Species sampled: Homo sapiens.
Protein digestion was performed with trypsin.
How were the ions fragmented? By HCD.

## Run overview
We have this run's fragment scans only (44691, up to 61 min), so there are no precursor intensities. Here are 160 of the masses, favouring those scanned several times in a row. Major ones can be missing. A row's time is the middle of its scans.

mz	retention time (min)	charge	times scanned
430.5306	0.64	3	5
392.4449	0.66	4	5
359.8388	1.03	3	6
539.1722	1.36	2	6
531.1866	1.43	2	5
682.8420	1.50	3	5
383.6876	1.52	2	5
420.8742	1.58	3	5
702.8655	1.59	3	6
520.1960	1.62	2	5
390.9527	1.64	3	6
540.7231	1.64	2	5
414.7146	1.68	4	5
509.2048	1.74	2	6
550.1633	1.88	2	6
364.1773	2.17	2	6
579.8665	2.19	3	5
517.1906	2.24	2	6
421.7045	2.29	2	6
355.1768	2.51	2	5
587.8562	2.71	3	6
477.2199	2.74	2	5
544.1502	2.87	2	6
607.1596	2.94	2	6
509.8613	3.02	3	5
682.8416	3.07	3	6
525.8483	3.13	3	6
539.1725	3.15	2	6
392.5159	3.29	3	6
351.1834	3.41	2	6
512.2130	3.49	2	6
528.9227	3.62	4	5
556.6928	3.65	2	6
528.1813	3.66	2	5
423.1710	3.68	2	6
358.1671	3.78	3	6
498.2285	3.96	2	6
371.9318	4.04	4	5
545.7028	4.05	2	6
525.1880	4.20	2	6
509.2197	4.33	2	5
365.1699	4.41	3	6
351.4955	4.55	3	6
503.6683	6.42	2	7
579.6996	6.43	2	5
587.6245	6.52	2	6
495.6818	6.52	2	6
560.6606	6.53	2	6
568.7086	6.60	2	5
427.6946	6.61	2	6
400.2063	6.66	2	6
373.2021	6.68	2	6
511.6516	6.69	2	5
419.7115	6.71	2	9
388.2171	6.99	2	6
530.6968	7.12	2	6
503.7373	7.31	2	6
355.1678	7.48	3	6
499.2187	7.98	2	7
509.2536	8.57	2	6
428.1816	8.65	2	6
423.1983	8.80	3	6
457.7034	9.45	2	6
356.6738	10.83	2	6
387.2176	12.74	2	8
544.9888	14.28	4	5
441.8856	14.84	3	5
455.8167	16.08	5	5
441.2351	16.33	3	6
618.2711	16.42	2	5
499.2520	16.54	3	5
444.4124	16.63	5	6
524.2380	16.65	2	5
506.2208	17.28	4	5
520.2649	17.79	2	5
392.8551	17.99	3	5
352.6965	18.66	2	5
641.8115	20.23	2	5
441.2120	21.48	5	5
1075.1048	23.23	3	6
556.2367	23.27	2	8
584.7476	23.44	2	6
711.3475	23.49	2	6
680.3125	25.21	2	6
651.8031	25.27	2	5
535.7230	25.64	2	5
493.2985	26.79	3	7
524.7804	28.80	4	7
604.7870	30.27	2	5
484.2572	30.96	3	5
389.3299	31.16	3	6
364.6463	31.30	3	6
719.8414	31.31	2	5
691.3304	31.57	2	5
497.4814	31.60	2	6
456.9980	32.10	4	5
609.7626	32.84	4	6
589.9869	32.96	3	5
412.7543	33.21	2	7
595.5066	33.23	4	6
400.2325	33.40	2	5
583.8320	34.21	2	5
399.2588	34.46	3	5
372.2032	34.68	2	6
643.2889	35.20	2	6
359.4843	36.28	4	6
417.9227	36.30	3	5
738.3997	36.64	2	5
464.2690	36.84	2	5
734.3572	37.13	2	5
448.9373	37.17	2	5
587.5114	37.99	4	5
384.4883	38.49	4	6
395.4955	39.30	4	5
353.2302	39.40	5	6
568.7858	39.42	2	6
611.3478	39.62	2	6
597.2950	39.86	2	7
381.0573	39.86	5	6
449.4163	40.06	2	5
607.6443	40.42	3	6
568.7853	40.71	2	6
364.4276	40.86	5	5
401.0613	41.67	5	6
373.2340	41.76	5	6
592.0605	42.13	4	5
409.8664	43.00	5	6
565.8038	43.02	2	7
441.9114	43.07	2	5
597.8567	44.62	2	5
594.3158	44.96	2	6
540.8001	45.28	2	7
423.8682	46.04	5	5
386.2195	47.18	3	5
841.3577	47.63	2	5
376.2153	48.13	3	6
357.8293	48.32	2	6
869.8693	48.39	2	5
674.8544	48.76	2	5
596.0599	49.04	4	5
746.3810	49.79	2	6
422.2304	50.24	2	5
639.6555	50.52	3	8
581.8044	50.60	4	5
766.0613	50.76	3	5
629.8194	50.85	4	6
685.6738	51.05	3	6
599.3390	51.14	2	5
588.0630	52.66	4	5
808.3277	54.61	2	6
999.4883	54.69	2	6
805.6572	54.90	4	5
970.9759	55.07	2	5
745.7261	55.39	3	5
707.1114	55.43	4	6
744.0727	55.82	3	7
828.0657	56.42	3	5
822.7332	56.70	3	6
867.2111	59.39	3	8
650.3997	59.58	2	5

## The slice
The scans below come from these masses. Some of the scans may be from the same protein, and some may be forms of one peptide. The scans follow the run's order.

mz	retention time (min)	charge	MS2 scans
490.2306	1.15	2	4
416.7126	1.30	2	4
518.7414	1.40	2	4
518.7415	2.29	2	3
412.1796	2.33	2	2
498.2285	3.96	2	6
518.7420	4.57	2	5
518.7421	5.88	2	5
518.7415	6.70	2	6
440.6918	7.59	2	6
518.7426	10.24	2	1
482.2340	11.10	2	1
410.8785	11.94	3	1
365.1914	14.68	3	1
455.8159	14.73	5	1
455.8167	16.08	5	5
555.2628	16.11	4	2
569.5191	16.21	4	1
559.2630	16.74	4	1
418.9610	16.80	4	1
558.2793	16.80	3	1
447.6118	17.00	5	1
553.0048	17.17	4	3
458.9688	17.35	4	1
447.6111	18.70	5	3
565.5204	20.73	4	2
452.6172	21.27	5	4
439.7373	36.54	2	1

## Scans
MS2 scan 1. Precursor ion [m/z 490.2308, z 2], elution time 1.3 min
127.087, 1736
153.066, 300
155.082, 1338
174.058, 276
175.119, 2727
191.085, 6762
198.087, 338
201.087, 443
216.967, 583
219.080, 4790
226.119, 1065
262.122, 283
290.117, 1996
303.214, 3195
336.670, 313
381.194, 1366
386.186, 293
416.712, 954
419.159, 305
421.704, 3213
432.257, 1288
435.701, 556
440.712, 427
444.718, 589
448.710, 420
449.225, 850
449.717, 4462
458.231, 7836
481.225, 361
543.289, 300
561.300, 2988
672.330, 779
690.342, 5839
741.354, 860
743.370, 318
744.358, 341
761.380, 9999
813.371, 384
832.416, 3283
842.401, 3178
What it could be:
1. M(ox)AAEEEKR (high, 99%)
From: Adenylosuccinate lyase (ADSL, P30566)
Ions assigned: b2-CH4SO 155.082; y1 175.119; a2 191.085; internal AE 201.087; b2 219.080; b3-CH4SO 226.119; a3 262.122; b3 290.117; y2 303.214; y5-H2O^2 336.670; y6^2 381.194; y7^2 416.712; b4 419.159; y3 432.257; prec-CH4SO^2 458.231; prec-H2O^2 481.225; y4-H2O 543.289; y4 561.300; y5-H2O 672.330; y5 690.342; y6-H2O 743.370; y6-NH3 744.358; y6 761.380; y7 832.416

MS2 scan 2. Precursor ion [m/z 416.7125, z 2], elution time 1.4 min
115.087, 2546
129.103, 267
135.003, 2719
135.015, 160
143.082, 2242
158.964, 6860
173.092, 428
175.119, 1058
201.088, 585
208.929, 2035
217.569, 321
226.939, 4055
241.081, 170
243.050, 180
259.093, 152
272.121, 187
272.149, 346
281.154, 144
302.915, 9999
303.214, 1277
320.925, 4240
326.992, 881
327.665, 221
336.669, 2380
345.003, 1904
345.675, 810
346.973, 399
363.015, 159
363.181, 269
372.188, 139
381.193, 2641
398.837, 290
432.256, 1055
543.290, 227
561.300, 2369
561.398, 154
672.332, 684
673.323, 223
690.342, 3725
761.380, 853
Relative to scan 1, this peptide measures about 147.04 Da lighter. Recurring here: scan 1's y1, y2, y3, y4, y5, y6 and y6^2. Moved by the same mass: that scan's b3 to 143.082 (b2 here), b4 to 272.121 (b3 here).
What it could be:
1. AAEEEKR (high, 99%)
From: Adenylosuccinate lyase (ADSL, P30566)
Ions assigned: a2 115.087; b2 143.082; y1 175.119; b3 272.121; y4-H2O^2 272.149; y4^2 281.154; y2 303.214; y5-H2O^2 336.669; y5^2 345.675; y6-H2O^2 372.188; y6^2 381.193; y3 432.256; y4-H2O 543.290; y4 561.300; y5-H2O 672.332; y5-NH3 673.323; y5 690.342; y6 761.380

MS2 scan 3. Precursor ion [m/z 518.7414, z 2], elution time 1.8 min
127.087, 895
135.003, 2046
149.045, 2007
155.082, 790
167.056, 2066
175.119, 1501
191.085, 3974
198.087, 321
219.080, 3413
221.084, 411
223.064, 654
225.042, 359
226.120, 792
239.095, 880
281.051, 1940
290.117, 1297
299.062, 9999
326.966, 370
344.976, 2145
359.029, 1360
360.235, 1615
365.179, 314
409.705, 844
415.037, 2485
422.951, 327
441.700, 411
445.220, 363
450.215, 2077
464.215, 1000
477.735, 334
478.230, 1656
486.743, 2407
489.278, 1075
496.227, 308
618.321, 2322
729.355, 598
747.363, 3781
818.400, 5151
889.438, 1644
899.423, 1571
Compared with scan 1, the neutral mass is about 57.02 Da heavier. The peaks in common include that scan's b2, b3 and y1. Shifted by that mass: that scan's y2 to 360.235, y3 to 489.278, y4 to 618.321, y5 to 747.363, y6 to 818.400.
What it could be:
1. M(ox)AAEEEK(cam)R (medium, 70%)
From: Adenylosuccinate lyase (ADSL, P30566), if the peptide is right
Ions assigned: b2-CH4SO 155.082; y1 175.119; a2 191.085; b2 219.080; b3-CH4SO 226.120; b3 290.117; y2 360.235; y5-H2O^2 365.179; y6^2 409.705; y7^2 445.220; prec-CH4SO^2 486.743; y3 489.278; y4 618.321; y5-H2O 729.355; y5 747.363; y6 818.400; y7 889.438

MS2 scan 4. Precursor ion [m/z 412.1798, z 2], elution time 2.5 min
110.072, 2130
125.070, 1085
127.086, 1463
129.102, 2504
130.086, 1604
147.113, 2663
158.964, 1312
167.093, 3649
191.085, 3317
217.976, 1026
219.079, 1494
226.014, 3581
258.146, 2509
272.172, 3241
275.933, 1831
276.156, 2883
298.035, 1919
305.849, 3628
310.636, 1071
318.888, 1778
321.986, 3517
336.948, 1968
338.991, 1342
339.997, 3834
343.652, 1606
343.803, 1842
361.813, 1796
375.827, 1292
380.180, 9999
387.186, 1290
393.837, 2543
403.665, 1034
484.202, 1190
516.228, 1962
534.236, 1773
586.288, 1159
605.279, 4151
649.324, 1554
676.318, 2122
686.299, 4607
Compared with scan 1, this peptide measures about 156.10 Da lighter. Recurring here: that scan's b2. Shifted by that mass: scan 1's y2 to 147.113 (y1 here), y3 to 276.156 (y2 here), y5 to 534.236 (y4 here), y6 to 605.279 (y5 here), y7 to 676.318 (y6 here).
What it could be:
1. M(ox)AAEEEK (high, 99%)
From: Adenylosuccinate lyase (ADSL, P30566)
Ions assigned: y1-H2O 129.102; y1-NH3 130.086; y1 147.113; a2 191.085; b2 219.079; y2-H2O 258.146; y2 276.156; prec-CH4SO^2 380.180; y3-H2O 387.186; prec-NH3^2 403.665; b5-CH4SO 484.202; y4-H2O 516.228; y4 534.236; y5 605.279; y6 676.318

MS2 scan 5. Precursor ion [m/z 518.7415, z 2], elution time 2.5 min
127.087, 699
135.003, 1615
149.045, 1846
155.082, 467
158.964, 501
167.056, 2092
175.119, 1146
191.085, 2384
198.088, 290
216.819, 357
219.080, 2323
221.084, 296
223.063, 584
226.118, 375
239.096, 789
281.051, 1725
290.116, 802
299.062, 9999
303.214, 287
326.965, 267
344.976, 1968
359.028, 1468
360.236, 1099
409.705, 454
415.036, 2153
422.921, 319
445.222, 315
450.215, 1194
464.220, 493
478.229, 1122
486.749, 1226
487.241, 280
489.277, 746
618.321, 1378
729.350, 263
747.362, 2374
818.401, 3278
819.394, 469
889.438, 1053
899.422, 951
What it could be:
1. M(ox)AAEEEK(cam)R (low, 50%)
2. M(ox)AAEEE(cam)KR (very low, 25%)
From: Adenylosuccinate lyase (ADSL, P30566), if the peptide is right
Ions assigned (first sequence): b2-CH4SO 155.082; y1 175.119; a2 191.085; b2 219.080; b3-CH4SO 226.118; b3 290.116; y2 360.236; y6^2 409.705; y7^2 445.222; y3 489.277; y4 618.321; y5-H2O 729.350; y5 747.362; y6 818.401; y7 889.438

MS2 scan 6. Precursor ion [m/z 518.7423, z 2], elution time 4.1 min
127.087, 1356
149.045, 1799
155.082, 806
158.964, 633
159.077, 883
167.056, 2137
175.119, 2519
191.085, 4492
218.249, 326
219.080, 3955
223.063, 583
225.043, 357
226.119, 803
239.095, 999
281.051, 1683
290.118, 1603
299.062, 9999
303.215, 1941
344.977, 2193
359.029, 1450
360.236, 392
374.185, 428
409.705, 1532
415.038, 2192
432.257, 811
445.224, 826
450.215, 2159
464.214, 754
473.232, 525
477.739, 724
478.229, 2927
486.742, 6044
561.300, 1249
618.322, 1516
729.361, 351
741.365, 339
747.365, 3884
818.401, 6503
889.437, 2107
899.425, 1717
What it could be:
1. M(ox)AAE(cam)EEKR (low, 40%)
2. M(ox)AAEE(cam)EKR (very low, 35%)
From: Adenylosuccinate lyase (ADSL, P30566), if the peptide is right
Ions assigned (first sequence): b2-CH4SO 155.082; y1 175.119; a2 191.085; b2 219.080; b3-CH4SO 226.119; b3 290.118; y2 303.215; y5^2 374.185; y6^2 409.705; y3 432.257; y7^2 445.224; prec-CH4SO^2 486.742; y4 561.300; y5-H2O 729.361; y5 747.365; y6 818.401; y7 889.437

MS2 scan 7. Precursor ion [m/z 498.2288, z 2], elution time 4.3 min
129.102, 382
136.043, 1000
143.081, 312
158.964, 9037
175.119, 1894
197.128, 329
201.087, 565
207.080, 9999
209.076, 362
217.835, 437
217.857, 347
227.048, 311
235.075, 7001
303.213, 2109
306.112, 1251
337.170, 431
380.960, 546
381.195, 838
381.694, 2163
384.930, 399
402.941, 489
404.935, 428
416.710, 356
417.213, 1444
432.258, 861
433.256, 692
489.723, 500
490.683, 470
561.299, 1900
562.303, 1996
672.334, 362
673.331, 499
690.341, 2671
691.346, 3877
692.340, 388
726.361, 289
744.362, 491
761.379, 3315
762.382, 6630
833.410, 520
Compared with scan 1, the neutral mass is about 16.00 Da heavier. The peaks in common include that scan's y1, y2, y3, y4, y5, y6, y6^2 and y7^2. Moved by the same mass: scan 1's b2 to 235.075, b3 to 306.112.
What it could be:
1. M(diox)AAEEEKR (fairly high, 90%)
From: Adenylosuccinate lyase (ADSL, P30566)
Ions assigned: a1 136.043; internal AA 143.081; y1 175.119; internal AE 201.087; a2 207.080; b2 235.075; y2 303.213; b3 306.112; y6^2 381.195; y7^2 416.710; y3 432.258; y4 561.299; y5-H2O 672.334; y5 690.341; y6 761.379

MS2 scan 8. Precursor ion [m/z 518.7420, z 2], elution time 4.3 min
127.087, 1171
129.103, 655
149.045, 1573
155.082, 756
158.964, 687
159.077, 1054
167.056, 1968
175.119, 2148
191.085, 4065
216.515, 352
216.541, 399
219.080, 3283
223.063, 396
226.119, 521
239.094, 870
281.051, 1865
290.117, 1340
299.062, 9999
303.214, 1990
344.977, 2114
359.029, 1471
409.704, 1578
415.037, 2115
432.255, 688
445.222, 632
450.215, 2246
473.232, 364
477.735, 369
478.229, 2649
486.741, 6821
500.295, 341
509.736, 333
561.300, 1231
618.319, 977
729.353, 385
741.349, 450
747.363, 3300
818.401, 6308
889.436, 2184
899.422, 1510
What it could be:
1. M(ox)AAE(cam)EEKR (low, 40%)
2. M(ox)AAEE(cam)EKR (very low, 30%)
From: Adenylosuccinate lyase (ADSL, P30566), if the peptide is right
Ions assigned (first sequence): b2-CH4SO 155.082; y1 175.119; a2 191.085; b2 219.080; b3-CH4SO 226.119; b3 290.117; y2 303.214; y6^2 409.704; y3 432.255; y7^2 445.222; prec-CH4SO^2 486.741; prec-H2O^2 509.736; y4 561.300; y5-H2O 729.353; y5 747.363; y6 818.401; y7 889.436

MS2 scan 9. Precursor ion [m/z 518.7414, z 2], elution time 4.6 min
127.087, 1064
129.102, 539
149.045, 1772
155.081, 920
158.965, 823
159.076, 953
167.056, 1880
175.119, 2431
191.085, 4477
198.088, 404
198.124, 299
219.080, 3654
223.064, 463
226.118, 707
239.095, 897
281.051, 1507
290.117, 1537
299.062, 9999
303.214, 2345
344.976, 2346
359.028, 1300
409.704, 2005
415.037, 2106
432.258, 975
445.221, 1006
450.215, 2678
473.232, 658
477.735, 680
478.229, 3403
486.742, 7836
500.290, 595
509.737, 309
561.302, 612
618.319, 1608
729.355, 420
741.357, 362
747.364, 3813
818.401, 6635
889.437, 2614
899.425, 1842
What it could be:
1. M(ox)AAEE(cam)EKR (low, 45%)
2. M(ox)AAE(cam)EEKR (very low, 25%)
From: Adenylosuccinate lyase (ADSL, P30566), if the peptide is right
Ions assigned (first sequence): b2-CH4SO 155.081; y1 175.119; a2 191.085; b2 219.080; b3-CH4SO 226.118; b3 290.117; y2 303.214; y6^2 409.704; y3 432.258; y7^2 445.221; prec-CH4SO^2 486.742; prec-H2O^2 509.737; y4 618.319; y5-H2O 729.355; y5 747.364; y6 818.401; y7 889.437

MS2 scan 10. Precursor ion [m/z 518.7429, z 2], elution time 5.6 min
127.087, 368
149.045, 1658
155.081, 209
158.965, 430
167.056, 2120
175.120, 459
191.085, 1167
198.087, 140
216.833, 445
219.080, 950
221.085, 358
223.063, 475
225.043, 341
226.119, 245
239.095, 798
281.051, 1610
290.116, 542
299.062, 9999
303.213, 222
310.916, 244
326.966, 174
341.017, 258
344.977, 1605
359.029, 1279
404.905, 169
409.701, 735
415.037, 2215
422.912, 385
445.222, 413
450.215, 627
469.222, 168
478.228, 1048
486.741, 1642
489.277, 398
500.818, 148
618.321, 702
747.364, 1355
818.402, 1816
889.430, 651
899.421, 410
Compared with scan 1, this peptide measures about 57.02 Da heavier. Shared peaks include scan 1's b2, b3, y1 and y2. Moved by the same mass, divided by the ion's charge: that scan's y3 to 489.277, y4 to 618.321, y5 to 747.364, y6 to 818.402, y6^2 to 409.701.
What it could be:
1. M(ox)AAEEE(cam)KR (medium, 65%)
From: Adenylosuccinate lyase (ADSL, P30566), if the peptide is right
Ions assigned: b2-CH4SO 155.081; y1 175.120; a2 191.085; b2 219.080; b3-CH4SO 226.119; b3 290.116; y2 303.213; y6^2 409.701; y7^2 445.222; prec-CH4SO^2 486.741; y3 489.277; y4 618.321; y5 747.364; y6 818.402; y7 889.430

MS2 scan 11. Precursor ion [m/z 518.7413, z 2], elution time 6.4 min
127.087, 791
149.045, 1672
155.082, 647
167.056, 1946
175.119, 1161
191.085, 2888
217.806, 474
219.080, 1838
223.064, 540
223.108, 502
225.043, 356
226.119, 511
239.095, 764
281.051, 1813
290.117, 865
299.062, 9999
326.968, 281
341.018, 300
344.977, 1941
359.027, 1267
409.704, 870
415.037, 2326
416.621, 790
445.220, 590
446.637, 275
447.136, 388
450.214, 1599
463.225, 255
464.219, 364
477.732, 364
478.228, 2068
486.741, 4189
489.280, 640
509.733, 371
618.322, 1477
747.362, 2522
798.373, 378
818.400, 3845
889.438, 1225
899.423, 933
What it could be:
1. M(ox)AAEEEK(cam)R (low, 40%)
2. M(ox)AAEEE(cam)KR (very low, 35%)
From: Adenylosuccinate lyase (ADSL, P30566), if the peptide is right
Ions assigned (first sequence): b2-CH4SO 155.082; y1 175.119; a2 191.085; b2 219.080; b3-CH4SO 226.119; b3 290.117; y6^2 409.704; y7^2 445.220; prec-CH4SO^2 486.741; y3 489.280; prec-H2O^2 509.733; y4 618.322; y5 747.362; y6 818.400; y7 889.438

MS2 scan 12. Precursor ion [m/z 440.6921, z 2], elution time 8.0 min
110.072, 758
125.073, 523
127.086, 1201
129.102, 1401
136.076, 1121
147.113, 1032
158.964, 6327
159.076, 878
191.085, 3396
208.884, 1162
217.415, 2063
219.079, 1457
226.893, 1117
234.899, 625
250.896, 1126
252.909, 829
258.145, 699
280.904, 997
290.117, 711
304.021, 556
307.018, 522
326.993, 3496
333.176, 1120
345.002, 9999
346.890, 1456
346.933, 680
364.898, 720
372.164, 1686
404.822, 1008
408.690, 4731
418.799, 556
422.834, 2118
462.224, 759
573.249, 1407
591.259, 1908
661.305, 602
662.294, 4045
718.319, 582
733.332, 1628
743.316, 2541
What it could be:
1. M(ox)AAEEE(cam)K (low, 45%)
2. M(ox)AAEE(cam)EK (very low, 25%)
From: Adenylosuccinate lyase (ADSL, P30566), if the peptide is right
Ions assigned (first sequence): y1-H2O 129.102; y1 147.113; a2 191.085; b2 219.079; b3 290.117; y2 333.176; prec-CH4SO^2 408.690; y3 462.224; y4-H2O 573.249; y4 591.259; y5 662.294; y6 733.332

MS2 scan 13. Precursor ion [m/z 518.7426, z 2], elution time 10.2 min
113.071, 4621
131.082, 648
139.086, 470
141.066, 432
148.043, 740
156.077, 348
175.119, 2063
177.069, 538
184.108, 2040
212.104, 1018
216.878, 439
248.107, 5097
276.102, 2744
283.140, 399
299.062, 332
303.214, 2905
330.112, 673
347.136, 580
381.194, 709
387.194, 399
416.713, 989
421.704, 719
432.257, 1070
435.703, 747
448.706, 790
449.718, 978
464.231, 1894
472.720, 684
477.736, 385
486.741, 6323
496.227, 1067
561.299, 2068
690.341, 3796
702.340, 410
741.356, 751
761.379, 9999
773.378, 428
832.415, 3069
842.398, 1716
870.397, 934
Against scan 1, the neutral mass is about 57.02 Da heavier. The peaks in common include scan 1's y2, y3, y4, y5, y6, y6^2, y7 and y7^2. Moved by the same mass: that scan's b2 to 276.102, b3 to 347.136.
What it could be:
1. (cam)-M(ox)AAEEEKR (fairly high, 90%)
From: Adenylosuccinate lyase (ADSL, P30566)
Ions assigned: y1 175.119; a1 177.069; b2-CH4SO 212.104; a2 248.107; b2 276.102; b3-CH4SO 283.140; y2 303.214; b3 347.136; y6^2 381.194; y7^2 416.713; y3 432.257; prec-CH4SO^2 486.741; y4 561.299; y5 690.341; y6 761.379; y7 832.415

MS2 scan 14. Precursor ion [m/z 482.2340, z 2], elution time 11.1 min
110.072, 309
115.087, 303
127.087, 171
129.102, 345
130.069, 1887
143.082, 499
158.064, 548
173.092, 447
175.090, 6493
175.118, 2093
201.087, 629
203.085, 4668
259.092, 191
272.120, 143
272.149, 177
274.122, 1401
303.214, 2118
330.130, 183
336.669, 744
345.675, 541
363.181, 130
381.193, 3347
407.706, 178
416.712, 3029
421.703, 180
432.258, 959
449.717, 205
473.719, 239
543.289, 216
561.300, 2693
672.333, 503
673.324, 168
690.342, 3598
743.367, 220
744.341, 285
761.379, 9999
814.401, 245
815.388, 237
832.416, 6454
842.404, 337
Relative to scan 1, this peptide measures about 15.99 Da lighter. Shared peaks include that scan's y2, y3, y4, y5, y6, y6^2, y7 and y7^2. Shifted by that mass: scan 1's b2 to 203.085, b3 to 274.122.
What it could be:
1. MAAEEEKR (high, 99%)
From: Adenylosuccinate lyase (ADSL, P30566)
Ions assigned: internal AA-CO 115.087; internal AA 143.082; internal AE-CO 173.092; a2 175.090; y1 175.118; internal AE 201.087; b2 203.085; internal EE 259.092; y4-H2O^2 272.149; b3 274.122; y2 303.214; internal AEE 330.130; y5-H2O^2 336.669; y5^2 345.675; y6^2 381.193; y7-H2O^2 407.706; y7^2 416.712; y3 432.258; prec-NH3^2 473.719; y4-H2O 543.289; y4 561.300; y5-H2O 672.333; y5 690.342; y6-H2O 743.367; y6 761.379; y7-H2O 814.401; y7-NH3 815.388; y7 832.416

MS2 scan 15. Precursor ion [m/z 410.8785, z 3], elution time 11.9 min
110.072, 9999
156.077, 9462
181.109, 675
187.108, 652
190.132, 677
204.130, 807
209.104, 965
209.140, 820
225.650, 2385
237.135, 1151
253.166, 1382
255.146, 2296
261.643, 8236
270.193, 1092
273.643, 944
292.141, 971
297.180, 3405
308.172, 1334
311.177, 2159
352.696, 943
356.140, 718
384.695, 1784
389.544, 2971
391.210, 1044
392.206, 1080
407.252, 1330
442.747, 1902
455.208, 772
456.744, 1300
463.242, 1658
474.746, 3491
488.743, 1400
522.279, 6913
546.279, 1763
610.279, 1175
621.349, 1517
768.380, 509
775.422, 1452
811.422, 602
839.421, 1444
What it could be:
1. LRHDVM(ox)AHVH (high, 99%)
From: Adenylosuccinate lyase (ADSL, P30566)
Ions assigned: immonium H 110.072; y1 156.077; internal AH-CO 181.109; b3^2 204.130; internal AH 209.104; y2-H2O 237.135; b2-NH3 253.166; y2 255.146; b4^2 261.643; b2 270.193; internal AHV 308.172; b5^2 311.177; internal M(ox)AH 356.140; b6^2 384.695; prec-CH4SO^3 389.544; y3 392.206; b3 407.252; internal VM(ox)AH 455.208; y4 463.242; b8^2 488.743; b4 522.279; y5-CH4SO 546.279; y5 610.279; b5 621.349; b6 768.380; b7-CH4SO 775.422; a7 811.422; b7 839.421

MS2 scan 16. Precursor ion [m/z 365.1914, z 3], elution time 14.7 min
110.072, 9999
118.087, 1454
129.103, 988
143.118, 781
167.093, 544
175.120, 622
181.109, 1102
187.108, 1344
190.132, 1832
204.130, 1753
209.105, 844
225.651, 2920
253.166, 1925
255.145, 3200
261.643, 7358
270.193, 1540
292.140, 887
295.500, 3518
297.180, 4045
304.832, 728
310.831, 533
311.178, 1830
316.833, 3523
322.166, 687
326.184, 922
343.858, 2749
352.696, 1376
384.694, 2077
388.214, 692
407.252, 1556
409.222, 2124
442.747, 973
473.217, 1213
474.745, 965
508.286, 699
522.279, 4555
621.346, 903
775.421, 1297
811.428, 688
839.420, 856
Relative to scan 15, this peptide measures about 137.06 Da lighter. The peaks in common include scan 15's b3, b3^2, b4, b4^2, b5, b5^2, b6^2 and b7. Moved by the same mass: that scan's y2 to 118.087 (y1 here), y3 to 255.145 (y2 here), y4 to 326.184 (y3 here), y5 to 473.217 (y4 here).
What it could be:
1. LRHDVM(ox)AHV (high, 99%)
From: Adenylosuccinate lyase (ADSL, P30566)
Ions assigned: immonium H 110.072; y1 118.087; internal AH-CO 181.109; b3^2 204.130; internal AH 209.105; b2-NH3 253.166; y2 255.145; b4^2 261.643; b2 270.193; b5^2 311.178; y3 326.184; prec-CH4SO^3 343.858; b6^2 384.694; b3 407.252; y4-CH4SO 409.222; y4 473.217; y5-CH4SO 508.286; b4 522.279; b5 621.346; b7-CH4SO 775.421; a7 811.428; b7 839.420

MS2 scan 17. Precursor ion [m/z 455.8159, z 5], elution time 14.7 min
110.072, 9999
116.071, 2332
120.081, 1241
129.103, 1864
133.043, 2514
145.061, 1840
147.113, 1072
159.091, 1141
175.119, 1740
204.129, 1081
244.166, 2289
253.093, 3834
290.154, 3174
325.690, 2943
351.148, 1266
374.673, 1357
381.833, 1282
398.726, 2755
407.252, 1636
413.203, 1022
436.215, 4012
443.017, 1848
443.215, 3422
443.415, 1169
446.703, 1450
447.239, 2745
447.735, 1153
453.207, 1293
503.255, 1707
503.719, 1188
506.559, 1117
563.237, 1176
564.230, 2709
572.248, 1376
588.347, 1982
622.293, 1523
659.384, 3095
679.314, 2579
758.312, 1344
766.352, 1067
What it could be:
1. LRHD(cam)VM(ox)AHVHTFGHC(cam)C(cam)PK (low, 60%)
2. LRH(cam)DVM(ox)AHVHTFGHC(cam)C(cam)PK (very low, 15%)
3. LRHDVM(ox)AH(cam)VHTFGHC(cam)C(cam)PK (very low, 5%)
From: Adenylosuccinate lyase (ADSL, P30566)
Ions assigned (first sequence): immonium H 110.072; immonium F 120.081; y1-H2O 129.103; immonium C(cam) 133.043; y1 147.113; b3^2 204.129; y2 244.166; b4^2 290.154; y5^2 351.148; y9^3 381.833; b3 407.252; b6^2 413.203; prec-CH4SO^5 443.017; prec-CH4SO^5 M+1 443.215; prec-CH4SO^5 M+2 443.415; y8^2 503.719; y9-H2O^2 563.237; y4 564.230; y9^2 572.248; y6 758.312

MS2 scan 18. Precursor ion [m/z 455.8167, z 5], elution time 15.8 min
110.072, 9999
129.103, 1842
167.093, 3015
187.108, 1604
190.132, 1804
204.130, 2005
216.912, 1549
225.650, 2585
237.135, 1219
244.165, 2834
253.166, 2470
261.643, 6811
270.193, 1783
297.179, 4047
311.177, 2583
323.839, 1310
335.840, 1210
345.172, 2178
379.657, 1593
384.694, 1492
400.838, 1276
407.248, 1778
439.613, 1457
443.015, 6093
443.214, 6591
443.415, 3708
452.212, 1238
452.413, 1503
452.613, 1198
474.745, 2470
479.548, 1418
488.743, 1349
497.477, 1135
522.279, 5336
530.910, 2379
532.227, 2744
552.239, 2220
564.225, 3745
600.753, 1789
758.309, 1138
Against scan 15, the neutral mass is about 1044.43 Da heavier. Shared peaks include scan 15's b2, b3, b3^2, b4, b4^2, b5^2, b6^2 and b8^2.
What it could be:
1. LRHDVM(ox)AHVHTFGH(cam)C(cam)C(cam)PK (low, 50%)
2. LRHDVM(ox)AHVH(cam)TFGHC(cam)C(cam)PK (very low, 15%)
From: Adenylosuccinate lyase (ADSL, P30566), if the peptide is right
Ions assigned (first sequence): immonium H 110.072; y1-H2O 129.103; b3^2 204.130; internal HV 237.135; y2 244.165; b2-NH3 253.166; b4^2 261.643; b2 270.193; b5^2 311.177; y5^2 379.657; b6^2 384.694; y9^3 400.838; b3 407.248; prec-CH4SO^5 443.015; prec-CH4SO^5 M+1 443.214; prec-CH4SO^5 M+2 443.415; prec-H2O^5 452.212; prec-NH3^5 452.413; prec-NH3^5 M+1 452.613; y11^3 479.548; b8^2 488.743; b4 522.279; y8^2 532.227; y13^3 552.239; y4 564.225; y9^2 600.753; y5 758.309

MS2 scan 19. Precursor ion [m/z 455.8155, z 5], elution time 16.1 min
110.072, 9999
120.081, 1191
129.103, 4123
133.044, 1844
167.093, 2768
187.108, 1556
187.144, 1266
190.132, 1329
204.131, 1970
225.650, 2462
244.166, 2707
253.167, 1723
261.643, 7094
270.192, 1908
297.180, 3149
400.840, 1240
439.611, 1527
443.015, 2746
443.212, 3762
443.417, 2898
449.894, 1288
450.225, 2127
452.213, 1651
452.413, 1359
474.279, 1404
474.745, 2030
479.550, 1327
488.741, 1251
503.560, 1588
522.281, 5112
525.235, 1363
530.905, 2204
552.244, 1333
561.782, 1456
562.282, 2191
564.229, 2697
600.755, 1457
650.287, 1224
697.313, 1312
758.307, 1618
Against scan 15, this peptide measures about 1044.43 Da heavier. Shared peaks include that scan's b2, b3^2, b4, b4^2 and b8^2.
What it could be:
1. LRHDVM(ox)AHVH(cam)TFGHC(cam)C(cam)PK (low, 55%)
2. LRHDVM(ox)AHVHTFGH(cam)C(cam)C(cam)PK (very low, 15%)
From: Adenylosuccinate lyase (ADSL, P30566), if the peptide is right
Ions assigned (first sequence): immonium H 110.072; immonium F 120.081; y1-H2O 129.103; immonium C(cam) 133.044; b3^2 204.131; y2 244.166; b2-NH3 253.167; b4^2 261.643; b2 270.192; y9^3 400.840; prec-CH4SO^5 443.015; prec-CH4SO^5 M+1 443.212; prec-CH4SO^5 M+2 443.417; prec-H2O^5 452.213; prec-NH3^5 452.413; y11^3 479.550; b8^2 488.741; b4 522.281; y13^3 552.244; y4 564.229; y9^2 600.755; y10^2 650.287; y6 758.307

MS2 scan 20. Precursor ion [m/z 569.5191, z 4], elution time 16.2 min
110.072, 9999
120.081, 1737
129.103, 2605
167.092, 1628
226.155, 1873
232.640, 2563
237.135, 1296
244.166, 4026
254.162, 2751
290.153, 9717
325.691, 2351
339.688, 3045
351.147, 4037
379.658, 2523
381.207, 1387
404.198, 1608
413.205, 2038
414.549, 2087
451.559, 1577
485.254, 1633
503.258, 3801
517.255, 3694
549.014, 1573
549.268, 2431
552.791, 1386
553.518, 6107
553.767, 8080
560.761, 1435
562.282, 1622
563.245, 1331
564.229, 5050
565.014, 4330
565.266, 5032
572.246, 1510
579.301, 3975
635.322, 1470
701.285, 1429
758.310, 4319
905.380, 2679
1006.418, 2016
What it could be:
1. LRH(cam)DVM(ox)AHVHTFGHC(cam)C(cam)PK (very low, 35%)
2. (cam)-LRHDVM(ox)AHVHTFGHC(cam)C(cam)PK (very low, 35%)
3. LRHD(cam)VM(ox)AHVHTFGHC(cam)C(cam)PK (very low, 5%)
From: Adenylosuccinate lyase (ADSL, P30566), if the peptide is right
Ions assigned (first sequence): immonium H 110.072; immonium F 120.081; y1-H2O 129.103; y2-H2O 226.155; b3^2 232.640; internal HV 237.135; y2 244.166; b4^2 290.153; b5^2 339.688; y5^2 351.147; y6^2 379.658; y3 404.198; b6^2 413.205; internal VHTF 485.254; b8^2 517.255; prec-CH4SO^4 553.518; prec-CH4SO^4 M+1 553.767; y9-H2O^2 563.245; y4 564.229; prec-H2O^4 565.014; prec-NH3^4 565.266; y9^2 572.246; b4 579.301; b10^2 635.322; y5 701.285; y6 758.310; y7 905.380; y8 1006.418

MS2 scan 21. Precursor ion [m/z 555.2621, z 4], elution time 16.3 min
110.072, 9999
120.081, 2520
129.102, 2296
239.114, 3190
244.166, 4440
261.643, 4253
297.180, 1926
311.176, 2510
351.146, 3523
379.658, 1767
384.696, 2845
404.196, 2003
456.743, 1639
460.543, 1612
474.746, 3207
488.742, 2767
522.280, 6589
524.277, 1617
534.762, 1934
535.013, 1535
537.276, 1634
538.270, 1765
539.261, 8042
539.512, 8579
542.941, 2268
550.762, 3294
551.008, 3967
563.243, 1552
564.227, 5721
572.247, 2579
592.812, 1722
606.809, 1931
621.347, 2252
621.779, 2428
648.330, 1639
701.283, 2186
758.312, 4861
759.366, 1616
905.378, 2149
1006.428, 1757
Against scan 15, the neutral mass is about 987.41 Da heavier. The peaks in common include scan 15's b4, b4^2, b5, b5^2, b6^2 and b8^2.
What it could be:
1. LRHDVM(ox)AHVHTFGHC(cam)C(cam)PK (high, 99%)
From: Adenylosuccinate lyase (ADSL, P30566)
Ions assigned: immonium H 110.072; immonium F 120.081; y1-H2O 129.102; internal HT 239.114; y2 244.166; b4^2 261.643; b5^2 311.176; y5^2 351.146; y6^2 379.658; b6^2 384.696; y3 404.196; y11^3 460.543; b8^2 488.742; b4 522.280; b9^2 538.270; prec-CH4SO^4 539.261; prec-CH4SO^4 M+1 539.512; prec-H2O^4 550.762; prec-NH3^4 551.008; y9-H2O^2 563.243; y4 564.227; y9^2 572.247; b10^2 606.809; b5 621.347; y10^2 621.779; b11-H2O^2 648.330; y5 701.283; y6 758.312; b13^2 759.366; y7 905.378; y8 1006.428

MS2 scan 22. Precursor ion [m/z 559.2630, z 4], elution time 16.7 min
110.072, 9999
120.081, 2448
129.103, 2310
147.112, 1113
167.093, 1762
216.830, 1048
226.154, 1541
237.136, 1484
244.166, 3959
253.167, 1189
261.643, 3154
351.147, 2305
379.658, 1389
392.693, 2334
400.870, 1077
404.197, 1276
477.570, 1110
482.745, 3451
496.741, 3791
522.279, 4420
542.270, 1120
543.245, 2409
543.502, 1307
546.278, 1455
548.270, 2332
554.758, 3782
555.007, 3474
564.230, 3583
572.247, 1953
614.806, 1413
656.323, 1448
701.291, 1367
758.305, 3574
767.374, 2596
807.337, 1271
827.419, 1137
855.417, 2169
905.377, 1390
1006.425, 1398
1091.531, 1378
Compared with scan 21, this peptide measures about 16.00 Da heavier. The peaks in common include scan 21's y4, y5, y5^2, y6, y6^2, y7, y8 and y9^2. Shifted by that mass, divided by the ion's charge: that scan's b6^2 to 392.693, b8^2 to 496.741, b9^2 to 546.278, b10^2 to 614.806, b13^2 to 767.374.
What it could be:
1. LRHDVM(diox)AHVHTFGHC(cam)C(cam)PK (fairly high, 90%)
From: Adenylosuccinate lyase (ADSL, P30566)
Ions assigned: immonium H 110.072; immonium F 120.081; y1-H2O 129.103; y1 147.112; y2-H2O 226.154; internal HV 237.136; y2 244.166; b2-NH3 253.167; b4^2 261.643; y5^2 351.147; y6^2 379.658; b6^2 392.693; y3 404.197; b8^2 496.741; b4 522.279; b9^2 546.278; prec-H2O^4 554.758; prec-NH3^4 555.007; y4 564.230; y9^2 572.247; b10^2 614.806; b11-H2O^2 656.323; y5 701.291; y6 758.305; b13^2 767.374; y13^2 807.337; a7 827.419; b7 855.417; y7 905.377; y8 1006.425

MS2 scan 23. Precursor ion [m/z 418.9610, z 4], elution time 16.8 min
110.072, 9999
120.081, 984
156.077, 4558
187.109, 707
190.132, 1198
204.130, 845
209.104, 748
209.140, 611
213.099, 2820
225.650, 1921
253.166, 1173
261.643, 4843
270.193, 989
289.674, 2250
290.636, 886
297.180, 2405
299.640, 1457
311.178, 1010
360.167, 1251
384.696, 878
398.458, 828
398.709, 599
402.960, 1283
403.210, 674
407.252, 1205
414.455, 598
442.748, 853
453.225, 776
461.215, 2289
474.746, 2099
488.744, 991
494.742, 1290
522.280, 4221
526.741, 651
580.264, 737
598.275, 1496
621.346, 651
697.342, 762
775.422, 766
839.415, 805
Compared with scan 15, this peptide measures about 442.20 Da heavier. Recurring here: scan 15's b4, b4^2, b5, b5^2, b6^2, b7, b8^2 and y1. Shifted by that mass: scan 15's y2 to 697.342 (y6 here).
What it could be:
1. LRHDVM(ox)AHVHTFGH (high, 99%)
From: Adenylosuccinate lyase (ADSL, P30566)
Ions assigned: immonium H 110.072; immonium F 120.081; y1 156.077; b3^2 204.130; internal AH 209.104; y2 213.099; b2-NH3 253.166; b4^2 261.643; b2 270.193; y5-H2O^2 290.636; y5^2 299.640; b5^2 311.178; y3 360.167; b6^2 384.696; prec-CH4SO^4 402.960; prec-CH4SO^4 M+1 403.210; b3 407.252; prec-H2O^4 414.455; y8^2 453.225; y4 461.215; b8^2 488.744; y9-CH4SO^2 494.742; b4 522.280; y9^2 526.741; y5-H2O 580.264; y5 598.275; b5 621.346; y6 697.342; b7-CH4SO 775.422; b7 839.415

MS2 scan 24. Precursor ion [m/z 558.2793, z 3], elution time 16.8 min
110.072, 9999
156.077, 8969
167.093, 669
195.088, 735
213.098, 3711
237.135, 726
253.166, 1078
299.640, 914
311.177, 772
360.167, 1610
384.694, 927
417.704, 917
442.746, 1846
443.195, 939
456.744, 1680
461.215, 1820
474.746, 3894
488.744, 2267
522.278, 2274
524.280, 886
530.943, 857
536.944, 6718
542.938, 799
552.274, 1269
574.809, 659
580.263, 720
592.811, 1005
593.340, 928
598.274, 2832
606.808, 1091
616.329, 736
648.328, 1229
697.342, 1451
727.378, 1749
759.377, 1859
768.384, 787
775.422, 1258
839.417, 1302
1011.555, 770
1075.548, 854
The same neutral mass as scan 23, at another charge and at about the same time. Shared peaks include that scan's b8^2, y1, y2, y3, y4, y5, y5^2 and y6.
What it could be:
1. LRHDVM(ox)AHVHTFGH (high, 99%)
From: Adenylosuccinate lyase (ADSL, P30566)
Ions assigned: immonium H 110.072; y1 156.077; y2-H2O 195.088; y2 213.098; internal HV 237.135; b2-NH3 253.166; y5^2 299.640; b5^2 311.177; y3 360.167; b6^2 384.694; y7^2 417.704; y4 461.215; b8^2 488.744; b4 522.278; prec-CH4SO^3 536.944; prec-H2O^3 552.274; y5-H2O 580.263; y5 598.274; b10^2 606.808; b11-H2O^2 648.328; y6 697.342; b13^2 759.377; b6 768.384; b7-CH4SO 775.422; b7 839.417; b9-CH4SO 1011.555; b9 1075.548

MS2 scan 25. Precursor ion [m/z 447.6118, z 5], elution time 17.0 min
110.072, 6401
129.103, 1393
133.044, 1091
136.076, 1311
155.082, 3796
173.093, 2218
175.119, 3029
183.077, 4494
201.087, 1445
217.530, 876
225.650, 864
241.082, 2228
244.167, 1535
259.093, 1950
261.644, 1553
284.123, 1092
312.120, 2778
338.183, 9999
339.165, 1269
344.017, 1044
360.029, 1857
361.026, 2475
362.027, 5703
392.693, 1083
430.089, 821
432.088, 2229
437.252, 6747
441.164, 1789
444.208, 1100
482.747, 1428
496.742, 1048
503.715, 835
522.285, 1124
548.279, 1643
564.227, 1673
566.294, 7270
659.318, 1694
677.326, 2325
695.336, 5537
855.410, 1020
What it could be:
1. LRHDVM(diox)AHVHTFGHC(cam)C(cam)PK (low, 40%)
From: Adenylosuccinate lyase (ADSL, P30566), if the peptide is right
Ions assigned: immonium H 110.072; y1-H2O 129.103; immonium C(cam) 133.044; y2 244.167; b4^2 261.644; b6^2 392.693; prec-NH3^5 444.208; b8^2 496.742; y8^2 503.715; b4 522.285; y4 564.227; b7 855.410

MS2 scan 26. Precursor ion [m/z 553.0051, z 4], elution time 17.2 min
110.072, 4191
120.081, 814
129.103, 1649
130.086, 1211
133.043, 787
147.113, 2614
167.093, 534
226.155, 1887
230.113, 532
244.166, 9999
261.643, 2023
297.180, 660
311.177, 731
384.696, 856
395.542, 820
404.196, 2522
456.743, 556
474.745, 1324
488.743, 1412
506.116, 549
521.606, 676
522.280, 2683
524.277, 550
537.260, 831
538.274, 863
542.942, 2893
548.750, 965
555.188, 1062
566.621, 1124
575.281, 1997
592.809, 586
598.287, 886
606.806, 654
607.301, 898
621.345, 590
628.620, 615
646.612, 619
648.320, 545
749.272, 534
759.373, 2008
Relative to scan 21, this peptide measures about 9.03 Da lighter. Shared peaks include scan 21's b5^2, b6^2, b8^2, b9^2, b10^2, b13^2, y2 and y3. Moved by the same mass: that scan's y4 to 555.188, y6 to 749.272.
What it could be:
1. LRHDVM(ox)AHVHTFGHC(triox)C(cam)PK (fairly high, 90%)
From: Adenylosuccinate lyase (ADSL, P30566)
Ions assigned: immonium H 110.072; immonium F 120.081; y1-H2O 129.103; y1-NH3 130.086; immonium C(cam) 133.043; y1 147.113; y2-H2O 226.155; y2 244.166; b4^2 261.643; b5^2 311.177; b6^2 384.696; y3 404.196; b8^2 488.743; internal GHC(triox)C(cam) 506.116; b4 522.280; b9^2 538.274; prec-NH3^4 548.750; y4 555.188; b10-NH3^2 598.287; b10^2 606.806; b5 621.345; b11-H2O^2 648.320; y6 749.272; b13^2 759.373

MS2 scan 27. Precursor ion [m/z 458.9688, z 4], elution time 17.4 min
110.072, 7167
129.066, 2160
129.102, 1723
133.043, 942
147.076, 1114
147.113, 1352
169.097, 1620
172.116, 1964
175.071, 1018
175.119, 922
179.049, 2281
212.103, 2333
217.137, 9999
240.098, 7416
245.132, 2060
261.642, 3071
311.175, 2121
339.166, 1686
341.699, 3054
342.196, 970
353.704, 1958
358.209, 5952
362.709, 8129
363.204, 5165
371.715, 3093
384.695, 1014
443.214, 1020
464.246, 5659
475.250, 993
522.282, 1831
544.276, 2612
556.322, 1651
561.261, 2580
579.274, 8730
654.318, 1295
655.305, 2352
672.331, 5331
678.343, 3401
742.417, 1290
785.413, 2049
What it could be:
1. LRHDVM(ox)AHVHTFGHC(cam) (very low, 35%)
From: Adenylosuccinate lyase (ADSL, P30566), if the peptide is right
Ions assigned: immonium H 110.072; immonium C(cam) 133.043; y1 179.049; b4^2 261.642; b5^2 311.175; b6^2 384.695; b4 522.282

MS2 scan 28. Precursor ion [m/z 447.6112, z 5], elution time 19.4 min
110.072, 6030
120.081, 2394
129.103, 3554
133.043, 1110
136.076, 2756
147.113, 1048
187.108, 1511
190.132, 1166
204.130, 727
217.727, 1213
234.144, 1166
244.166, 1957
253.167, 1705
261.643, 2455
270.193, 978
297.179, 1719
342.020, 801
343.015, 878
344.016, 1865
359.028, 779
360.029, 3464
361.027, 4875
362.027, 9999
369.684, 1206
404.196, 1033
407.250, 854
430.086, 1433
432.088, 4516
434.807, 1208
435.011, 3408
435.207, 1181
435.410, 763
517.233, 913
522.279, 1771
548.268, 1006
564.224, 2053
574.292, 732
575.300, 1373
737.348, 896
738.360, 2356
What it could be:
1. LRHDVM(ox)AHVHTFGH(ox)C(cam)C(cam)PK (very low, 15%)
2. LRHDVM(ox)AHVH(ox)TFGHC(cam)C(cam)PK (very low, 10%)
3. LRHDVM(ox)AH(ox)VHTFGHC(cam)C(cam)PK (very low, 10%)
From: Adenylosuccinate lyase (ADSL, P30566), if the peptide is right
Ions assigned (first sequence): immonium H 110.072; immonium F 120.081; y1-H2O 129.103; immonium C(cam) 133.043; y1 147.113; b3^2 204.130; y2 244.166; b2-NH3 253.167; b4^2 261.643; b2 270.193; y3 404.196; b3 407.250; prec-CH4SO^5 434.807; b4 522.279; y4 564.224

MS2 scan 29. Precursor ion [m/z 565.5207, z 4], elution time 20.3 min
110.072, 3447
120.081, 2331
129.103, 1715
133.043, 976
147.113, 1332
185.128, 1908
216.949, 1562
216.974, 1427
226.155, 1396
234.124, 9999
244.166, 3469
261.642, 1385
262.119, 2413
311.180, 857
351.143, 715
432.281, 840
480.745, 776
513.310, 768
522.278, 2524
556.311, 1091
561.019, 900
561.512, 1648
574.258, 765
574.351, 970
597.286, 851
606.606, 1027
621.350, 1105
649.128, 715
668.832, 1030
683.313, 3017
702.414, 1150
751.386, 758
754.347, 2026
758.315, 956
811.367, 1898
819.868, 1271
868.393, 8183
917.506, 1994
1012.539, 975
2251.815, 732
What it could be:
1. LRHDVMAHVH(cam)TFGHC(cam)C(cam)PK (very low, 30%)
From: Adenylosuccinate lyase (ADSL, P30566), if the peptide is right
Ions assigned: immonium H 110.072; immonium F 120.081; y1-H2O 129.103; immonium C(cam) 133.043; y1 147.113; y2-H2O 226.155; y2 244.166; b4^2 261.642; b5^2 311.180; y5^2 351.143; b8^2 480.745; b4 522.278; prec-H2O^4 561.019; b5 621.350; b11-H2O^2 668.832; b12^2 751.386; y12^2 754.347; y6 758.315; y13^2 819.868

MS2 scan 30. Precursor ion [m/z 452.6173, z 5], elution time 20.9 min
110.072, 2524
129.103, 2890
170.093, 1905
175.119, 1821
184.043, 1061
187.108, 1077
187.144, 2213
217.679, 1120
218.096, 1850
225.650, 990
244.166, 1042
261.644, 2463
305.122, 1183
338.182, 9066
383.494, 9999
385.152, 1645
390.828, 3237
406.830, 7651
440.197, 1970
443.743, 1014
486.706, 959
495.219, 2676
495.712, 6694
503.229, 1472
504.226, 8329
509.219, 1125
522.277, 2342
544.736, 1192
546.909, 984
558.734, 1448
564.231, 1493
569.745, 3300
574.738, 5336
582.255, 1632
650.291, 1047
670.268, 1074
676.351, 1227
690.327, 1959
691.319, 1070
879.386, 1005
What it could be:
1. LRHDVMAHVHTFGH(cam)C(cam)C(cam)PK (very low, 20%)
2. LRHDVMAHVH(cam)TFGHC(cam)C(cam)PK (very low, 15%)
From: Adenylosuccinate lyase (ADSL, P30566), if the peptide is right
Ions assigned (first sequence): immonium H 110.072; y1-H2O 129.103; y2 244.166; b4^2 261.644; y12^3 503.229; b4 522.277; y13^3 546.909; y4 564.231; y10^2 650.291

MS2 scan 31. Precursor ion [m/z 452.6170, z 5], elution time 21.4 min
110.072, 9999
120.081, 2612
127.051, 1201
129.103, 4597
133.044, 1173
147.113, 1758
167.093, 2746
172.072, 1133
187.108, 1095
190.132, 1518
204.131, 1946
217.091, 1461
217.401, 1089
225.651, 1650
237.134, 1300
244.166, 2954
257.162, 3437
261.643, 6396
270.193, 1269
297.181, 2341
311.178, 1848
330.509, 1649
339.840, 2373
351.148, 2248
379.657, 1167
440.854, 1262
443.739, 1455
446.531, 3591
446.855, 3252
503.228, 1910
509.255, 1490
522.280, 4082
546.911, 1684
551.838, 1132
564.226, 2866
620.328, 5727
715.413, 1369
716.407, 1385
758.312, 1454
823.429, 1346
Relative to scan 22, this peptide measures about 25.03 Da heavier. Shared peaks include that scan's b4, b4^2, y1, y2, y4, y5^2, y6 and y6^2. Shifted by that mass, divided by the ion's charge: that scan's b8^2 to 509.255.
What it could be:
1. LRHDVMAH(cam)VHTFGHC(cam)C(cam)PK (medium, 65%)
2. LRHDVMAHVH(cam)TFGHC(cam)C(cam)PK (very low, 10%)
From: Adenylosuccinate lyase (ADSL, P30566), if the peptide is right
Ions assigned (first sequence): immonium H 110.072; immonium F 120.081; y1-H2O 129.103; immonium C(cam) 133.044; y1 147.113; b3^2 204.131; internal VH 237.134; y2 244.166; b4^2 261.643; b2 270.193; b5^2 311.178; b8^3 339.840; y5^2 351.148; y6^2 379.657; y12^3 503.228; b8^2 509.255; b4 522.280; y13^3 546.911; y4 564.226; y6 758.312; b7 823.429

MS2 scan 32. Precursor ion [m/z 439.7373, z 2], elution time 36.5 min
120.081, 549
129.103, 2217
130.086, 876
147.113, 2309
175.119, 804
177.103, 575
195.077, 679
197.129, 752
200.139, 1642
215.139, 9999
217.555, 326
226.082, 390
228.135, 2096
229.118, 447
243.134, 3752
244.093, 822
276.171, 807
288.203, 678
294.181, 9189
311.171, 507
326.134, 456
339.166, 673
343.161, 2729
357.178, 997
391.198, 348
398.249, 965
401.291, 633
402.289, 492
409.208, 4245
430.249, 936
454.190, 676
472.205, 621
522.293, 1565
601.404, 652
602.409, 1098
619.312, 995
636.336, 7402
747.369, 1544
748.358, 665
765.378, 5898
What it could be:
1. LENIDFK (high, 99%)
From: Adenylosuccinate lyase (ADSL, P30566)
Ions assigned: immonium F 120.081; y1-H2O 129.103; y1-NH3 130.086; y1 147.113; internal NI-CO 200.139; a2 215.139; internal EN-H2O 226.082; internal NI 228.135; internal ID 229.118; b2 243.134; internal EN 244.093; y2-H2O 276.171; y2 294.181; b3-H2O 339.166; internal NID 343.161; b3 357.178; y3-H2O 391.198; y3 409.208; internal ENID 472.205; y4 522.293; y5-NH3 619.312; y5 636.336; y6-H2O 747.369; y6-NH3 748.358; y6 765.378

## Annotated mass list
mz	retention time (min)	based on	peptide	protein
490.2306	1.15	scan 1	M(ox)AAEEEKR	ADSL
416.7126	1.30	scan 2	AAEEEKR	ADSL
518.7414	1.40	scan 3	M(ox)AAEEEK(cam)R (uncertain)	ADSL, if the peptide is right
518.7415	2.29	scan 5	M(ox)AAEEEK(cam)R (only a guess)	ADSL, if the peptide is right
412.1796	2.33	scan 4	M(ox)AAEEEK	ADSL
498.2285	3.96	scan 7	M(diox)AAEEEKR	ADSL
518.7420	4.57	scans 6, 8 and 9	M(ox)AAEE(cam)EKR (only a guess)	ADSL, if the peptide is right
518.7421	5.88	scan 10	M(ox)AAEEE(cam)KR (uncertain)	ADSL, if the peptide is right
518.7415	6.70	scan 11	M(ox)AAEEEK(cam)R (only a guess)	ADSL, if the peptide is right
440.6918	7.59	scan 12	M(ox)AAEEE(cam)K (only a guess)	ADSL, if the peptide is right
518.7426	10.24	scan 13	(cam)-M(ox)AAEEEKR	ADSL
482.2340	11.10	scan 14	MAAEEEKR	ADSL
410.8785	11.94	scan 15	LRHDVM(ox)AHVH	ADSL
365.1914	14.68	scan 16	LRHDVM(ox)AHV	ADSL
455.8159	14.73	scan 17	LRHD(cam)VM(ox)AHVHTFGHC(cam)C(cam)PK (site uncertain)	ADSL
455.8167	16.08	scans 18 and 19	LRHDVM(ox)AHVH(cam)TFGHC(cam)C(cam)PK (uncertain)	ADSL, if the peptide is right
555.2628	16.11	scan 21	LRHDVM(ox)AHVHTFGHC(cam)C(cam)PK	ADSL
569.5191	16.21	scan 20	LRH(cam)DVM(ox)AHVHTFGHC(cam)C(cam)PK (only a guess)	ADSL, if the peptide is right
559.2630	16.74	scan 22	LRHDVM(diox)AHVHTFGHC(cam)C(cam)PK	ADSL
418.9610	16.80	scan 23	LRHDVM(ox)AHVHTFGH	ADSL
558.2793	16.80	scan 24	LRHDVM(ox)AHVHTFGH	ADSL
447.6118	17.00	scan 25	LRHDVM(diox)AHVHTFGHC(cam)C(cam)PK (only a guess)	ADSL, if the peptide is right
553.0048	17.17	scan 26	LRHDVM(ox)AHVHTFGHC(triox)C(cam)PK	ADSL
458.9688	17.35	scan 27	LRHDVM(ox)AHVHTFGHC(cam) (only a guess)	ADSL, if the peptide is right
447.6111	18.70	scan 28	LRHDVM(ox)AHVHTFGH(ox)C(cam)C(cam)PK (only a guess)	ADSL, if the peptide is right
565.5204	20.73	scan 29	LRHDVMAHVH(cam)TFGHC(cam)C(cam)PK (only a guess)	ADSL, if the peptide is right
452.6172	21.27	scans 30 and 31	LRHDVMAH(cam)VHTFGHC(cam)C(cam)PK (uncertain)	ADSL, if the peptide is right
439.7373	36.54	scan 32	LENIDFK	ADSL

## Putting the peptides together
- Scans 1, 2, 4, 7, 13, 14, 15, 16, 17, 21, 22, 23, 24, 26 and 32: 8 peptides of Adenylosuccinate lyase (ADSL, P30566). These scans cover residues 69-101 of its 484 residues. Scans 3, 5, 6, 8, 9, 10, 11, 12, 18, 19, 20, 25, 27, 28, 29, 30 and 31 may belong here too.